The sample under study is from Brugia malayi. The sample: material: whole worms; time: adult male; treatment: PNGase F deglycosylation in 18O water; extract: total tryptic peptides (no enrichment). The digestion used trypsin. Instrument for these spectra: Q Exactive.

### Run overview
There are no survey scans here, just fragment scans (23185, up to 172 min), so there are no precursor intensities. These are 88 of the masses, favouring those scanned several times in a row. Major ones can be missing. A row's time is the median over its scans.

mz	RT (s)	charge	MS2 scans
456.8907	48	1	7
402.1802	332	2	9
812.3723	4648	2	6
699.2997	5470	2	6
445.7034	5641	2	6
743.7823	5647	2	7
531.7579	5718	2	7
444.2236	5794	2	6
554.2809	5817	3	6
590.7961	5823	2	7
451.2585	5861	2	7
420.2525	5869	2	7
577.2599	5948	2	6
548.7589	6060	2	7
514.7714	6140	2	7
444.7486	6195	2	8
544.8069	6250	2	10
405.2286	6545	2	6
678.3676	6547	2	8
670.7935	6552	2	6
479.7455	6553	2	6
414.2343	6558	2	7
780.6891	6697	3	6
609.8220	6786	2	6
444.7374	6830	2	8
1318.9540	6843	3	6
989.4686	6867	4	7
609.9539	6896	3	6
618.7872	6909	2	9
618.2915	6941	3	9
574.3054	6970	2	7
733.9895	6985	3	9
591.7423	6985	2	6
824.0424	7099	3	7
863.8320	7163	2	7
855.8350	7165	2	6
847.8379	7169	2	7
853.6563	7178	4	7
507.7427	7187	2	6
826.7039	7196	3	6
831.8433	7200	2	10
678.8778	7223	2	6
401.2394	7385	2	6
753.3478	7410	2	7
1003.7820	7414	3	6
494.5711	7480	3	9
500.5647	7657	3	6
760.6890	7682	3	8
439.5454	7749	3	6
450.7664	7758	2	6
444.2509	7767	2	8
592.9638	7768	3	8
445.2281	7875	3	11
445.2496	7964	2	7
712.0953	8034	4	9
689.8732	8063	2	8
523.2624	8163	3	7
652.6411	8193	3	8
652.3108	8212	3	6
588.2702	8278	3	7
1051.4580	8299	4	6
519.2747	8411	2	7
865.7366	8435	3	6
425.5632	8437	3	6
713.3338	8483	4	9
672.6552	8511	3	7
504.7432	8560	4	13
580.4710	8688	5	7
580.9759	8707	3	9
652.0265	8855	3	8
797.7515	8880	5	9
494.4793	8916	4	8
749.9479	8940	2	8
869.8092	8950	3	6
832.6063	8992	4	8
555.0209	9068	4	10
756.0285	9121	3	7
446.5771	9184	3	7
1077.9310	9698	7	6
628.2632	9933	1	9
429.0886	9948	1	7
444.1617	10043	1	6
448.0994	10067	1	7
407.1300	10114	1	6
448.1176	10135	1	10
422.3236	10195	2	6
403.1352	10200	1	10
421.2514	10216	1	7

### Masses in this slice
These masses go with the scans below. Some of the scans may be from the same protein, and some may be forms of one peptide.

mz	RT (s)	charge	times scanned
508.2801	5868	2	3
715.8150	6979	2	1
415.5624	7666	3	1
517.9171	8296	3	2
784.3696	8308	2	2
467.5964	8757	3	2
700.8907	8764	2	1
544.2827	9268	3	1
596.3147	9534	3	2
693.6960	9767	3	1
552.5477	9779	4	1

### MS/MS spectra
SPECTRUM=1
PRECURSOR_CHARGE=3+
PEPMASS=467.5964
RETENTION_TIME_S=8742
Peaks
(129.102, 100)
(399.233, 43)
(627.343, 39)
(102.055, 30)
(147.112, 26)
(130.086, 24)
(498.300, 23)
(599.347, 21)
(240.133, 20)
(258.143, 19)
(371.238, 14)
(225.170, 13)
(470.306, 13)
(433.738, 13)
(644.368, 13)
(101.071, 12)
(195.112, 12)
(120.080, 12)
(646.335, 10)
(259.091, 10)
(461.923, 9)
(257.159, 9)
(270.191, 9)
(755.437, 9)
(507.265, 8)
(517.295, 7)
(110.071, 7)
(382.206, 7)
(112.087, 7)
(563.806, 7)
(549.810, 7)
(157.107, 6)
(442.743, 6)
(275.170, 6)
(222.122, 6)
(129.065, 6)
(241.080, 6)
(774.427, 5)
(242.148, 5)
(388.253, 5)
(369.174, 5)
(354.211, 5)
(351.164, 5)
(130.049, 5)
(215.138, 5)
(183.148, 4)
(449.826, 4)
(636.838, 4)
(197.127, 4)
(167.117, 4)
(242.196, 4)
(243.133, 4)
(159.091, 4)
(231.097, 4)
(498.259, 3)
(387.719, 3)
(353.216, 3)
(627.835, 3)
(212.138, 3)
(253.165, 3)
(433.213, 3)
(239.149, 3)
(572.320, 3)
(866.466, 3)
Peak annotations: 147.112 = y1 | 275.170 = y2 | 388.253 = y3 | 517.295 = y4 | 646.335 = y5 | 774.427 = y6 | 387.719 = y6^2+ | 270.191 = b2 | 399.233 = b3 | 498.300 = b4 | 627.343 = b5 | 755.437 = b6 | 442.743 = b7^2+ | 507.265 = b8^2+ | 563.806 = b9^2+ | 627.835 = b10^2+ | 129.102 = y1-H2O | 130.086 = y1-NH3 | 257.159 = y2-H2O | 258.143 = y2-NH3 | 253.165 = b2-NH3 | 382.206 = b3-NH3 | 866.466 = b7-H2O | 433.738 = b7-H2O^2+ | 498.259 = b8-H2O^2+ | 242.196 = a2 | 371.238 = a3 | 470.306 = a4 | 599.347 = a5 | 461.923 = p-NH3^3+ | 215.138 = int LE-CO | 231.097 = int EE-CO | 241.080 = int EE-H2O | 242.148 = int LQ | 243.133 = int LE | 259.091 = int EE | 101.071 = Q immonium | 102.055 = E immonium | 112.087 = R-NH3 immonium
First choice: RLEVEKEELQK
P(correct): 99%
Could also be: n/a

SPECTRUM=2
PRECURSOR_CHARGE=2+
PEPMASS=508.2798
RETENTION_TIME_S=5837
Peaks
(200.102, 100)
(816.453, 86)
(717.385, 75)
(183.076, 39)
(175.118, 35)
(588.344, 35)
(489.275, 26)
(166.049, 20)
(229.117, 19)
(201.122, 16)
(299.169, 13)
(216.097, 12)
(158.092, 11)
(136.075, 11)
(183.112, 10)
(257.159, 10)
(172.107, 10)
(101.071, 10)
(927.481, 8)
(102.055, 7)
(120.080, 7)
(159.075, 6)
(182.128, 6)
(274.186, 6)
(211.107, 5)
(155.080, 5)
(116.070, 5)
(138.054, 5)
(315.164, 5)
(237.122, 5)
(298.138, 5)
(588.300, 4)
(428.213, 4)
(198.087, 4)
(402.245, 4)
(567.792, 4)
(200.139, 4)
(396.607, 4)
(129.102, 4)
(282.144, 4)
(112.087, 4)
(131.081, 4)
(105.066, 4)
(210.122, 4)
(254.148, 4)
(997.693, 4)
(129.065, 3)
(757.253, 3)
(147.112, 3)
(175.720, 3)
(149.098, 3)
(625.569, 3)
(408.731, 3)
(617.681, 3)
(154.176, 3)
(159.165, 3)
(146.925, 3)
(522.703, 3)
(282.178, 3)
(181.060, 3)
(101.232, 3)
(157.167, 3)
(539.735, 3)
Peak annotations: 175.118 = y1 | 274.186 = y2 | 402.245 = y3 | 489.275 = y4 | 588.344 = y5 | 717.385 = y6 | 816.453 = y7 | 408.731 = y7^2+ | 200.102 = b2 | 299.169 = b3 | 428.213 = b4 | 158.092 = y1-NH3 | 257.159 = y2-NH3 | 927.481 = y8-NH3 | 183.076 = b2-NH3 | 282.144 = b3-NH3 | 172.107 = a2 | 198.087 = int SQ-H2O | 201.122 = int VE-CO | 211.107 = int VE-H2O | 216.097 = int SQ | 229.117 = int VE | 315.164 = int VSQ | 101.071 = Q immonium | 102.055 = E immonium | 112.087 = R-NH3 immonium
First choice: AQVEVSQVR
P(correct): 99%
Could also be: n/a

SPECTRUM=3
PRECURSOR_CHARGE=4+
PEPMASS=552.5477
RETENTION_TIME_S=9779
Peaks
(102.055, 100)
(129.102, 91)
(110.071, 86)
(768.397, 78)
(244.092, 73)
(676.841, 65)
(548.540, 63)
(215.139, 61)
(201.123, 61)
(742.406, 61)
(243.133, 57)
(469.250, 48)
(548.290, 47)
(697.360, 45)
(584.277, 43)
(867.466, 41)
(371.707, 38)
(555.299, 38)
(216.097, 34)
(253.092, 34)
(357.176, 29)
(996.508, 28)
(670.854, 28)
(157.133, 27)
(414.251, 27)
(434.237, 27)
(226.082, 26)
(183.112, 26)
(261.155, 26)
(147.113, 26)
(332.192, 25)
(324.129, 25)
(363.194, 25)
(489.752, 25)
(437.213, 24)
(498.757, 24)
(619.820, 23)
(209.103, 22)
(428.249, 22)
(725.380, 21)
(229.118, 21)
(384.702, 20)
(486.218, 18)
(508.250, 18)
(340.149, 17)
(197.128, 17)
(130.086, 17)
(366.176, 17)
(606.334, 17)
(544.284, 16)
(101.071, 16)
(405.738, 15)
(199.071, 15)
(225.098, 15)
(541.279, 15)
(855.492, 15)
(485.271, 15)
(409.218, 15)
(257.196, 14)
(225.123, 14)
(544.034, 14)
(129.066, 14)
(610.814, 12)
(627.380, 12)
Peak annotations: 147.113 = y1 | 261.155 = y2 | 332.192 = y3 | 469.250 = y4 | 584.277 = y5 | 697.360 = y6 | 768.397 = y7 | 384.702 = y7^2+ | 867.466 = y8 | 434.237 = y8^2+ | 996.508 = y9 | 498.757 = y9^2+ | 555.299 = y10^2+ | 619.820 = y11^2+ | 676.841 = y12^2+ | 257.196 = b2 | 129.102 = b2^2+ | 627.380 = b5 | 742.406 = b6 | 371.707 = b6^2+ | 855.492 = b7 | 428.249 = b7^2+ | 485.271 = b8^2+ | 606.334 = b10^2+ | 670.854 = b11^2+ | 130.086 = y1-NH3 | 489.752 = y9-H2O^2+ | 610.814 = y11-H2O^2+ | 725.380 = b6-NH3 | 363.194 = b6-NH3^2+ | 541.279 = b9-NH3^2+ | 548.290 = p-NH3^4+ | 201.123 = int DI-CO | 209.103 = int HA | 215.139 = int LE-CO | 216.097 = int QD-CO | 225.098 = int DH-CO | 225.123 = int LE-H2O | 229.118 = int DI | 243.133 = int LE | 244.092 = int QD | 253.092 = int DH | 324.129 = int DHA | 357.176 = int QDI | 366.176 = int LDH | 437.213 = int ALDH | 486.218 = int LEQD | 101.071 = Q immonium | 102.055 = E immonium | 110.071 = H immonium | 548.540 = p-NH3^4+ isotope
First choice: KKLEQDINELEVALDHANK
P(correct): 99%
Could also be: n/a

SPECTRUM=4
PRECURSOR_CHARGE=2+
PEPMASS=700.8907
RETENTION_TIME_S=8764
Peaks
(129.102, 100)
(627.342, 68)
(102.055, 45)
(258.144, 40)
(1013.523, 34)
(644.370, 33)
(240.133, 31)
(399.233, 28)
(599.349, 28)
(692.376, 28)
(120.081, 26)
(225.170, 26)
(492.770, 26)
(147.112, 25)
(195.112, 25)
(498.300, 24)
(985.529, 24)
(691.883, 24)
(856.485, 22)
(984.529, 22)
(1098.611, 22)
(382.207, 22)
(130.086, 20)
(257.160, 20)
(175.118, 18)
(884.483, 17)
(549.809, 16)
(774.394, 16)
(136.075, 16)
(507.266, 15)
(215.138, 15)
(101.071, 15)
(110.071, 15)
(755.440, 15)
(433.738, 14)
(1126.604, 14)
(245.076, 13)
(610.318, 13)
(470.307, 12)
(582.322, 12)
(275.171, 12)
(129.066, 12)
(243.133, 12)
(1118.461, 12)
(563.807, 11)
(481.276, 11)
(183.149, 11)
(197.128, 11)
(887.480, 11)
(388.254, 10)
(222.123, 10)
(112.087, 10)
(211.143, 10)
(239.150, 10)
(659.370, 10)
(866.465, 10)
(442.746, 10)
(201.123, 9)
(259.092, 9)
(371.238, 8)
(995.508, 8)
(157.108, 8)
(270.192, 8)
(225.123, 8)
Same neutral mass as scan 1, in a different charge state and at about the same time. Recurring here: that scan's b5, b6, b7^2+, b8^2+, b9^2+, y1, y2 and y3.
Peak annotations: 147.112 = y1 | 275.171 = y2 | 388.254 = y3 | 270.192 = b2 | 399.233 = b3 | 498.300 = b4 | 627.342 = b5 | 755.440 = b6 | 884.483 = b7 | 442.746 = b7^2+ | 1013.523 = b8 | 507.266 = b8^2+ | 1126.604 = b9 | 563.807 = b9^2+ | 129.102 = y1-H2O | 130.086 = y1-NH3 | 257.160 = y2-H2O | 258.144 = y2-NH3 | 984.529 = y8-H2O | 492.770 = y8-H2O^2+ | 382.207 = b3-NH3 | 481.276 = b4-NH3 | 610.318 = b5-NH3 | 866.465 = b7-H2O | 433.738 = b7-H2O^2+ | 995.508 = b8-H2O | 371.238 = a3 | 470.307 = a4 | 599.349 = a5 | 856.485 = a7 | 985.529 = a8 | 1098.611 = a9 | 691.883 = p-H2O^2+ | 692.376 = p-NH3^2+ | 215.138 = int LE-CO | 225.123 = int LE-H2O | 243.133 = int LE | 259.092 = int EE | 101.071 = Q immonium | 102.055 = E immonium | 112.087 = R-NH3 immonium
First choice: RLEVEKEELQK
P(correct): 99%
Could also be: n/a

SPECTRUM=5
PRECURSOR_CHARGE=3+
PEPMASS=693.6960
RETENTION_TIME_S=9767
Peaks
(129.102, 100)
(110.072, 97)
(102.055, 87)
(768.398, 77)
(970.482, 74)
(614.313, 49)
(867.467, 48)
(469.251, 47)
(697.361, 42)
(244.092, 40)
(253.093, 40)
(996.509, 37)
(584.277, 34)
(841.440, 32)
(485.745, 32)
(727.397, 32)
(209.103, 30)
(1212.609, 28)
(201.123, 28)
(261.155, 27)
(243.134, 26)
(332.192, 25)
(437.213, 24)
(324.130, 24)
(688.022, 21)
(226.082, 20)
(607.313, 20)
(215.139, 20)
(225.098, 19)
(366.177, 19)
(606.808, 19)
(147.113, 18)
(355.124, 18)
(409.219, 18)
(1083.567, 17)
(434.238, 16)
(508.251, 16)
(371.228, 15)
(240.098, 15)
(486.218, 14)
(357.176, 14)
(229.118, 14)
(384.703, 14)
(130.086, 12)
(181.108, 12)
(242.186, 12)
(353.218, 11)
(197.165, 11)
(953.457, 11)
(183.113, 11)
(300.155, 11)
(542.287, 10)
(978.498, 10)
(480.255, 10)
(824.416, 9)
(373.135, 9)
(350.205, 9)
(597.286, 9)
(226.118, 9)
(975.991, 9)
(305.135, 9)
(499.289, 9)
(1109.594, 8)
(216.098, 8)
Relative to scan 3, this peptide measures about 128.10 Da lighter. The peaks in common include that scan's y4, y5, y6, y7, y7^2+, y8, y8^2+ and y9. Moved by the same mass, divided by the ion's charge: scan 3's b5 to 499.289 (b4 here), b6 to 614.313 (b5 here), b7 to 727.397 (b6 here), b10^2+ to 542.287 (b9^2+ here), b11^2+ to 606.808 (b10^2+ here).
Peak annotations: 147.113 = y1 | 261.155 = y2 | 332.192 = y3 | 469.251 = y4 | 584.277 = y5 | 697.361 = y6 | 768.398 = y7 | 384.703 = y7^2+ | 867.467 = y8 | 434.238 = y8^2+ | 996.509 = y9 | 1109.594 = y10 | 975.991 = y17^2+ | 242.186 = b2 | 371.228 = b3 | 499.289 = b4 | 614.313 = b5 | 727.397 = b6 | 841.440 = b7 | 970.482 = b8 | 485.745 = b8^2+ | 1083.567 = b9 | 542.287 = b9^2+ | 1212.609 = b10 | 606.808 = b10^2+ | 129.102 = y1-H2O | 130.086 = y1-NH3 | 978.498 = y9-H2O | 353.218 = b3-H2O | 597.286 = b5-NH3 | 824.416 = b7-NH3 | 953.457 = b8-NH3 | 688.022 = p-NH3^3+ | 181.108 = int HA-CO | 201.123 = int DI-CO | 209.103 = int HA | 215.139 = int LE-CO | 216.098 = int QD-CO | 225.098 = int DH-CO | 229.118 = int DI | 243.134 = int LE | 244.092 = int QD | 253.093 = int DH | 300.155 = int EVA | 324.130 = int DHA | 355.124 = int EQD-H2O | 357.176 = int QDI | 366.177 = int LDH | 373.135 = int EQD | 437.213 = int ALDH | 486.218 = int LEQD | 102.055 = E immonium | 110.072 = H immonium | 607.313 = b10^2+ isotope
First choice: KLEQDINELEVALDHANK
P(correct): 99%
Could also be: n/a

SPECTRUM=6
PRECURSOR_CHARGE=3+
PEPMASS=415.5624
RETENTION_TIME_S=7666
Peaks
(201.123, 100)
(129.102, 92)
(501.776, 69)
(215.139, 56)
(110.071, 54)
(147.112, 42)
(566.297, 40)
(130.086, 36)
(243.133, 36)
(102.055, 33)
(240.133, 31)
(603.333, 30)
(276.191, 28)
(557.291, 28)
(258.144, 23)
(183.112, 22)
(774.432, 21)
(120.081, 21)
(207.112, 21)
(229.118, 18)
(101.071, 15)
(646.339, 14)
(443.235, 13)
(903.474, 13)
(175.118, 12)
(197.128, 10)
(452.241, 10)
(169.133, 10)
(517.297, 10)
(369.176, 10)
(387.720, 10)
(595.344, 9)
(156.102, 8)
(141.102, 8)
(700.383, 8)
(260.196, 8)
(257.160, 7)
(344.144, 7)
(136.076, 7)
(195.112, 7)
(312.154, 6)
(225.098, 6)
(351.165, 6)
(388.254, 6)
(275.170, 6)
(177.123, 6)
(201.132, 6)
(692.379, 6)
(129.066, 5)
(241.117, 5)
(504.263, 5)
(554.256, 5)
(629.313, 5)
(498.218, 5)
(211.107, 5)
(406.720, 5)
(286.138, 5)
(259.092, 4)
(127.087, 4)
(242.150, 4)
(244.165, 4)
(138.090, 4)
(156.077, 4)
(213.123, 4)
Relative to scan 4, this peptide measures about 156.10 Da lighter. Recurring here: that scan's y1, y2 and y3. Moved by the same mass: scan 4's b3 to 243.133 (b2 here).
Peak annotations: 147.112 = y1 | 275.170 = y2 | 138.090 = y2^2+ | 388.254 = y3 | 517.297 = y4 | 646.339 = y5 | 774.432 = y6 | 387.720 = y6^2+ | 903.474 = y7 | 452.241 = y7^2+ | 501.776 = y8^2+ | 566.297 = y9^2+ | 243.133 = b2 | 129.102 = y1-H2O | 130.086 = y1-NH3 | 257.160 = y2-H2O | 258.144 = y2-NH3 | 629.313 = y5-NH3 | 443.235 = y7-H2O^2+ | 557.291 = y9-H2O^2+ | 215.139 = a2 | 101.071 = Q immonium | 102.055 = E immonium
First choice: LEVEKEELQK
P(correct): 99%
Could also be: n/a

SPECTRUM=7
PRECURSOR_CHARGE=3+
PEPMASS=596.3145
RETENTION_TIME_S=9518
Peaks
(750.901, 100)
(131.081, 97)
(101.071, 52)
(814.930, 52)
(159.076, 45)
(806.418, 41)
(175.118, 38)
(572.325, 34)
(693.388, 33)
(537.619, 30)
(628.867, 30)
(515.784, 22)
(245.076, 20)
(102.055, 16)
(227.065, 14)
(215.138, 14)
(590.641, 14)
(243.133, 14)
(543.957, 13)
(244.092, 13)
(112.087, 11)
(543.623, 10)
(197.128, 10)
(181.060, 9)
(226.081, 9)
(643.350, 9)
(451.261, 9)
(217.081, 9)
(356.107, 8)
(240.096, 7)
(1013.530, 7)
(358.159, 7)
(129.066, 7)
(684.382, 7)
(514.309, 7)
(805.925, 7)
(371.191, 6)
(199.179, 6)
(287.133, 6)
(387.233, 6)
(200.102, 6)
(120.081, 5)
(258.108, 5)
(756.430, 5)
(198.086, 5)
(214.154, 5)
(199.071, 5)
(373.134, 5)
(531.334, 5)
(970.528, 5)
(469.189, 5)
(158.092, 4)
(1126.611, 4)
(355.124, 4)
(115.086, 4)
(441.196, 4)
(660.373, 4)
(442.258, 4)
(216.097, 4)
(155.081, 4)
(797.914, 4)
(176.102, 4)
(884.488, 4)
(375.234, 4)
Peak annotations: 175.118 = y1 | 531.334 = y4 | 660.373 = y5 | 387.233 = y6^2+ | 451.261 = y7^2+ | 515.784 = y8^2+ | 572.325 = y9^2+ | 628.867 = y10^2+ | 693.388 = y11^2+ | 750.901 = y12^2+ | 814.930 = y13^2+ | 543.623 = y13^3+ | 159.076 = b2 | 287.133 = b3 | 158.092 = y1-NH3 | 514.309 = y4-NH3 | 643.350 = y5-NH3 | 756.430 = y6-NH3 | 884.488 = y7-NH3 | 442.258 = y7-H2O^2+ | 1013.530 = y8-NH3 | 1126.611 = y9-NH3 | 684.382 = y11-H2O^2+ | 805.925 = y13-H2O^2+ | 806.418 = y13-NH3^2+ | 131.081 = a2 | 590.641 = p-NH3^3+ | 199.071 = int ES-H2O | 200.102 = int AQ | 215.138 = int EL-CO | 216.097 = int QD-CO | 217.081 = int ES | 227.065 = int DE-H2O | 240.096 = int EQ-H2O | 243.133 = int EL | 244.092 = int QD | 245.076 = int DE | 258.108 = int EQ | 355.124 = int QDE-H2O | 358.159 = int DEL | 371.191 = int LEQ | 373.134 = int QDE | 101.071 = Q immonium | 102.055 = E immonium | 112.087 = R-NH3 immonium | 543.957 = y13^3+ isotope
First choice: SAQDELLEQIESLRR
P(correct): 99%
Could also be: n/a

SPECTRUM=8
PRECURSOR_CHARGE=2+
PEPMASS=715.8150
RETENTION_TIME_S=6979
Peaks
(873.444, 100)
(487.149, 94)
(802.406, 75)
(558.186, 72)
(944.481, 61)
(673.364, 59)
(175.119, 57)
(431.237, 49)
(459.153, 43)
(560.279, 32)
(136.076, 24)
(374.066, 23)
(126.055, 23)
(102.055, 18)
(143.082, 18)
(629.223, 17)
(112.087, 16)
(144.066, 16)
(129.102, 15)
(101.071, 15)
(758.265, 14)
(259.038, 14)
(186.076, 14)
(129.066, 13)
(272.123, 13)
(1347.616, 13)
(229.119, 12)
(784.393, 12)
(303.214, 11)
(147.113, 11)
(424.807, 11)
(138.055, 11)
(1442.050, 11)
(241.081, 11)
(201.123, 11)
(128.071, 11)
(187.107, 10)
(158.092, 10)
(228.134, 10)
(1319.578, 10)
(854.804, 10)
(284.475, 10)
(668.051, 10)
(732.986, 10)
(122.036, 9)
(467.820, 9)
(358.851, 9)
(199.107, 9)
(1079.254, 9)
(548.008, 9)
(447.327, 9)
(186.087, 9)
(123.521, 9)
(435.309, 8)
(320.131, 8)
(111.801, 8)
Peak annotations: 175.119 = y1 | 431.237 = y4 | 560.279 = y5 | 673.364 = y6 | 802.406 = y7 | 873.444 = y8 | 944.481 = y9 | 259.038 = b2 | 374.066 = b3 | 487.149 = b4 | 558.186 = b5 | 629.223 = b6 | 758.265 = b7 | 158.092 = y1-NH3 | 784.393 = y7-H2O | 459.153 = a4 | 129.066 = int GA | 143.082 = int AA | 201.123 = int DL-CO | 229.119 = int DL | 272.123 = int AAE | 101.071 = Q immonium | 102.055 = E immonium | 112.087 = R-NH3 immonium
First choice: C(pyrocam)DDLAAELEGAQR
P(correct): 75%
Could also be: n/a

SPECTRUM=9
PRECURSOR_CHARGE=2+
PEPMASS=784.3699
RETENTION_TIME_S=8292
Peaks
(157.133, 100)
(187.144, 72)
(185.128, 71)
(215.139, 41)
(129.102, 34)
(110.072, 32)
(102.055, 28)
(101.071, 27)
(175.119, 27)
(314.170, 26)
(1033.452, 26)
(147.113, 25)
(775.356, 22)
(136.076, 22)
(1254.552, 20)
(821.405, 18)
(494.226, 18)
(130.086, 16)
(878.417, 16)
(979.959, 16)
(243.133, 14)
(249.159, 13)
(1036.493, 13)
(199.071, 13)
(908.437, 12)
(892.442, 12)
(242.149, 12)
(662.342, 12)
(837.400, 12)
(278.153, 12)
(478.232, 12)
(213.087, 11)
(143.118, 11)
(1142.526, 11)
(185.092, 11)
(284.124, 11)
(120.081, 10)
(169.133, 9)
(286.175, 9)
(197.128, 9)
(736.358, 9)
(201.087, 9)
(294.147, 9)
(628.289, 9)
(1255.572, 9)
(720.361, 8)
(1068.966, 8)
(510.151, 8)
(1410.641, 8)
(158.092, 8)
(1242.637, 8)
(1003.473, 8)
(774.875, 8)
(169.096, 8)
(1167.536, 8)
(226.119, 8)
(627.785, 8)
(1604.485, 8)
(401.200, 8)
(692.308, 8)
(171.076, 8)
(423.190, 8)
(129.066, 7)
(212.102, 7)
Peak annotations: 147.113 = y1 | 294.147 = y2 | 423.190 = y3 | 494.226 = y4 | 736.358 = y6 | 837.400 = y7 | 908.437 = y8 | 1036.493 = y9 | 1167.536 = y10 | 627.785 = y11^2+ | 692.308 = y12^2+ | 185.128 = b2 | 314.170 = b3 | 401.200 = b4 | 129.102 = y1-H2O | 130.086 = y1-NH3 | 157.133 = a2 | 286.175 = a3 | 775.356 = p-H2O^2+ | 101.071 = Q immonium | 102.055 = E immonium | 628.289 = y11^2+ isotope
First choice: ALESMQATLEAEM(ox)K
P(correct): 95%
Could also be: n/a

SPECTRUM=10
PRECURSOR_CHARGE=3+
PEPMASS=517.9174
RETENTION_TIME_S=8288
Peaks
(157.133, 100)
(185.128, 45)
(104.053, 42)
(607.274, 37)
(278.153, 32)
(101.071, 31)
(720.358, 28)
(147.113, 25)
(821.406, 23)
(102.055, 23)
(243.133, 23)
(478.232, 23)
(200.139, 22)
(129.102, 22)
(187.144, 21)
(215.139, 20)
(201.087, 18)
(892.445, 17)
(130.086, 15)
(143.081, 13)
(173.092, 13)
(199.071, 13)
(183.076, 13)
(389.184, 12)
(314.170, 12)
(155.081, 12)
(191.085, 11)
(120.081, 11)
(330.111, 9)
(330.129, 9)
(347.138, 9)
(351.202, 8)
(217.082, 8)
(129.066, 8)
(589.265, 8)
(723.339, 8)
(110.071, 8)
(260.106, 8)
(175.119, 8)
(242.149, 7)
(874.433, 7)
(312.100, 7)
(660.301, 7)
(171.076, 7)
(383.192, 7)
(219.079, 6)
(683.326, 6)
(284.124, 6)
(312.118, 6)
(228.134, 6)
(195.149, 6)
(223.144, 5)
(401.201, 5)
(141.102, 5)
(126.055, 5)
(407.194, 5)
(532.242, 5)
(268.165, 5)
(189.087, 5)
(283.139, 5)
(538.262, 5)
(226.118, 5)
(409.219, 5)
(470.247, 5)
Relative to scan 9, the neutral mass is about 15.99 Da lighter. The peaks in common include that scan's b2, b3, b4 and y1. Moved by the same mass: that scan's y2 to 278.153, y3 to 407.194, y4 to 478.232, y6 to 720.358, y7 to 821.406.
Peak annotations: 147.113 = y1 | 278.153 = y2 | 407.194 = y3 | 478.232 = y4 | 607.274 = y5 | 720.358 = y6 | 821.406 = y7 | 892.445 = y8 | 185.128 = b2 | 314.170 = b3 | 401.201 = b4 | 532.242 = b5 | 660.301 = b6 | 129.102 = y1-H2O | 130.086 = y1-NH3 | 389.184 = y3-H2O | 589.265 = y5-H2O | 874.433 = y8-H2O | 383.192 = b4-H2O | 157.133 = a2 | 155.081 = int AT-H2O | 173.092 = int AT | 183.076 = int EA-H2O | 187.144 = int TL-CO | 189.087 = int ES-CO | 191.085 = int SM-CO | 199.071 = int ES-H2O | 201.087 = int EA | 215.139 = int TL | 217.082 = int ES | 219.079 = int SM | 243.133 = int LE | 260.106 = int MQ | 312.118 = int EAE-H2O | 330.129 = int EAE | 347.138 = int SMQ | 101.071 = Q immonium | 102.055 = E immonium | 104.053 = M immonium
First choice: ALESMQATLEAEMK
P(correct): 99%
Could also be: n/a

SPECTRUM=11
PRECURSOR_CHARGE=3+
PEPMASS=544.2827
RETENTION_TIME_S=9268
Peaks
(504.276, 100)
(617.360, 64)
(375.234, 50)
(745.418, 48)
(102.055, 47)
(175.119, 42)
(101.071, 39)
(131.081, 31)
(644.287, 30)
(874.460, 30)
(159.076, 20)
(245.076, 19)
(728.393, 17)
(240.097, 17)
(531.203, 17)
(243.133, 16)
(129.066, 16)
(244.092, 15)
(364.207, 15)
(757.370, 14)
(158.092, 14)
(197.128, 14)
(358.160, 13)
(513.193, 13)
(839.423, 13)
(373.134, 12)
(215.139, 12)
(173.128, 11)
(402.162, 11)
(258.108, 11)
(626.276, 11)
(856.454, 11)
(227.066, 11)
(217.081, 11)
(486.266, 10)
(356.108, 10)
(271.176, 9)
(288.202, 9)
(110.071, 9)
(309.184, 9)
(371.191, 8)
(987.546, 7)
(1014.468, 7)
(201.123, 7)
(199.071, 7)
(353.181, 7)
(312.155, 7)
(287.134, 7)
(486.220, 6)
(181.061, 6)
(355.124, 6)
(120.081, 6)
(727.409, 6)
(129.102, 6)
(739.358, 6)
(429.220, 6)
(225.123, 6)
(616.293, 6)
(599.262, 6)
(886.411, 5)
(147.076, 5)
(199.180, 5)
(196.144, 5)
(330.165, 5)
Compared with scan 7, this peptide measures about 156.10 Da lighter. Shared peaks include scan 7's b2, b3 and y1. Shifted by that mass, divided by the ion's charge: that scan's y4 to 375.234 (y3 here), y5 to 504.276 (y4 here), y6^2+ to 309.184 (y5^2+ here).
Peak annotations: 175.119 = y1 | 288.202 = y2 | 375.234 = y3 | 504.276 = y4 | 617.360 = y5 | 309.184 = y5^2+ | 745.418 = y6 | 874.460 = y7 | 987.546 = y8 | 159.076 = b2 | 287.134 = b3 | 402.162 = b4 | 531.203 = b5 | 644.287 = b6 | 757.370 = b7 | 886.411 = b8 | 1014.468 = b9 | 158.092 = y1-NH3 | 271.176 = y2-NH3 | 486.266 = y4-H2O | 727.409 = y6-H2O | 728.393 = y6-NH3 | 364.207 = y6-H2O^2+ | 856.454 = y7-H2O | 429.220 = y7-NH3^2+ | 513.193 = b5-H2O | 626.276 = b6-H2O | 739.358 = b7-H2O | 131.081 = a2 | 616.293 = a6 | 173.128 = int SL-CO | 199.071 = int ES-H2O | 201.123 = int SL | 215.139 = int EL-CO | 217.081 = int ES | 225.123 = int EL-H2O | 227.066 = int DE-H2O | 240.097 = int EQ-H2O | 243.133 = int EL | 244.092 = int QD | 245.076 = int DE | 258.108 = int EQ | 312.155 = int IES-H2O | 330.165 = int IES | 353.181 = int LEQ-H2O | 355.124 = int QDE-H2O | 358.160 = int DEL | 371.191 = int LEQ | 373.134 = int QDE | 486.220 = int QDEL | 101.071 = Q immonium | 102.055 = E immonium
First choice: SAQDELLEQIESLR
P(correct): 99%
Could also be: n/a

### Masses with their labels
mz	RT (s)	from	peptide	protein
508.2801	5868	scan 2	AQVEVSQVR	Bma-myo-3
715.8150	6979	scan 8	C(pyrocam)DDLAAELEGAQR (uncertain)	Bma-myo-3, if the peptide is right
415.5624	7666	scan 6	LEVEKEELQK	Bma-myo-3
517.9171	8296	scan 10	ALESMQATLEAEMK	Bma-myo-3
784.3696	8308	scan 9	ALESMQATLEAEM(ox)K	Bma-myo-3
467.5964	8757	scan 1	RLEVEKEELQK	Bma-myo-3
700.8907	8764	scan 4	RLEVEKEELQK	Bma-myo-3
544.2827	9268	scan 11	SAQDELLEQIESLR	Bma-myo-3
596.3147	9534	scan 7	SAQDELLEQIESLRR	Bma-myo-3
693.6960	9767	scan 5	KLEQDINELEVALDHANK	Bma-myo-3
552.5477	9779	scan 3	KKLEQDINELEVALDHANK	Bma-myo-3

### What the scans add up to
- Scans 1, 2, 3, 4, 5, 6, 7, 9, 10 and 11: 8 peptides of BMA-MYO-3 (Bma-myo-3, A0A1P6BIP7). These scans cover residues 1500-1514, 1546-1556, 1575-1583, 1607-1620 and 1630-1648 of its 1965 residues. Scan 8 may belong here too.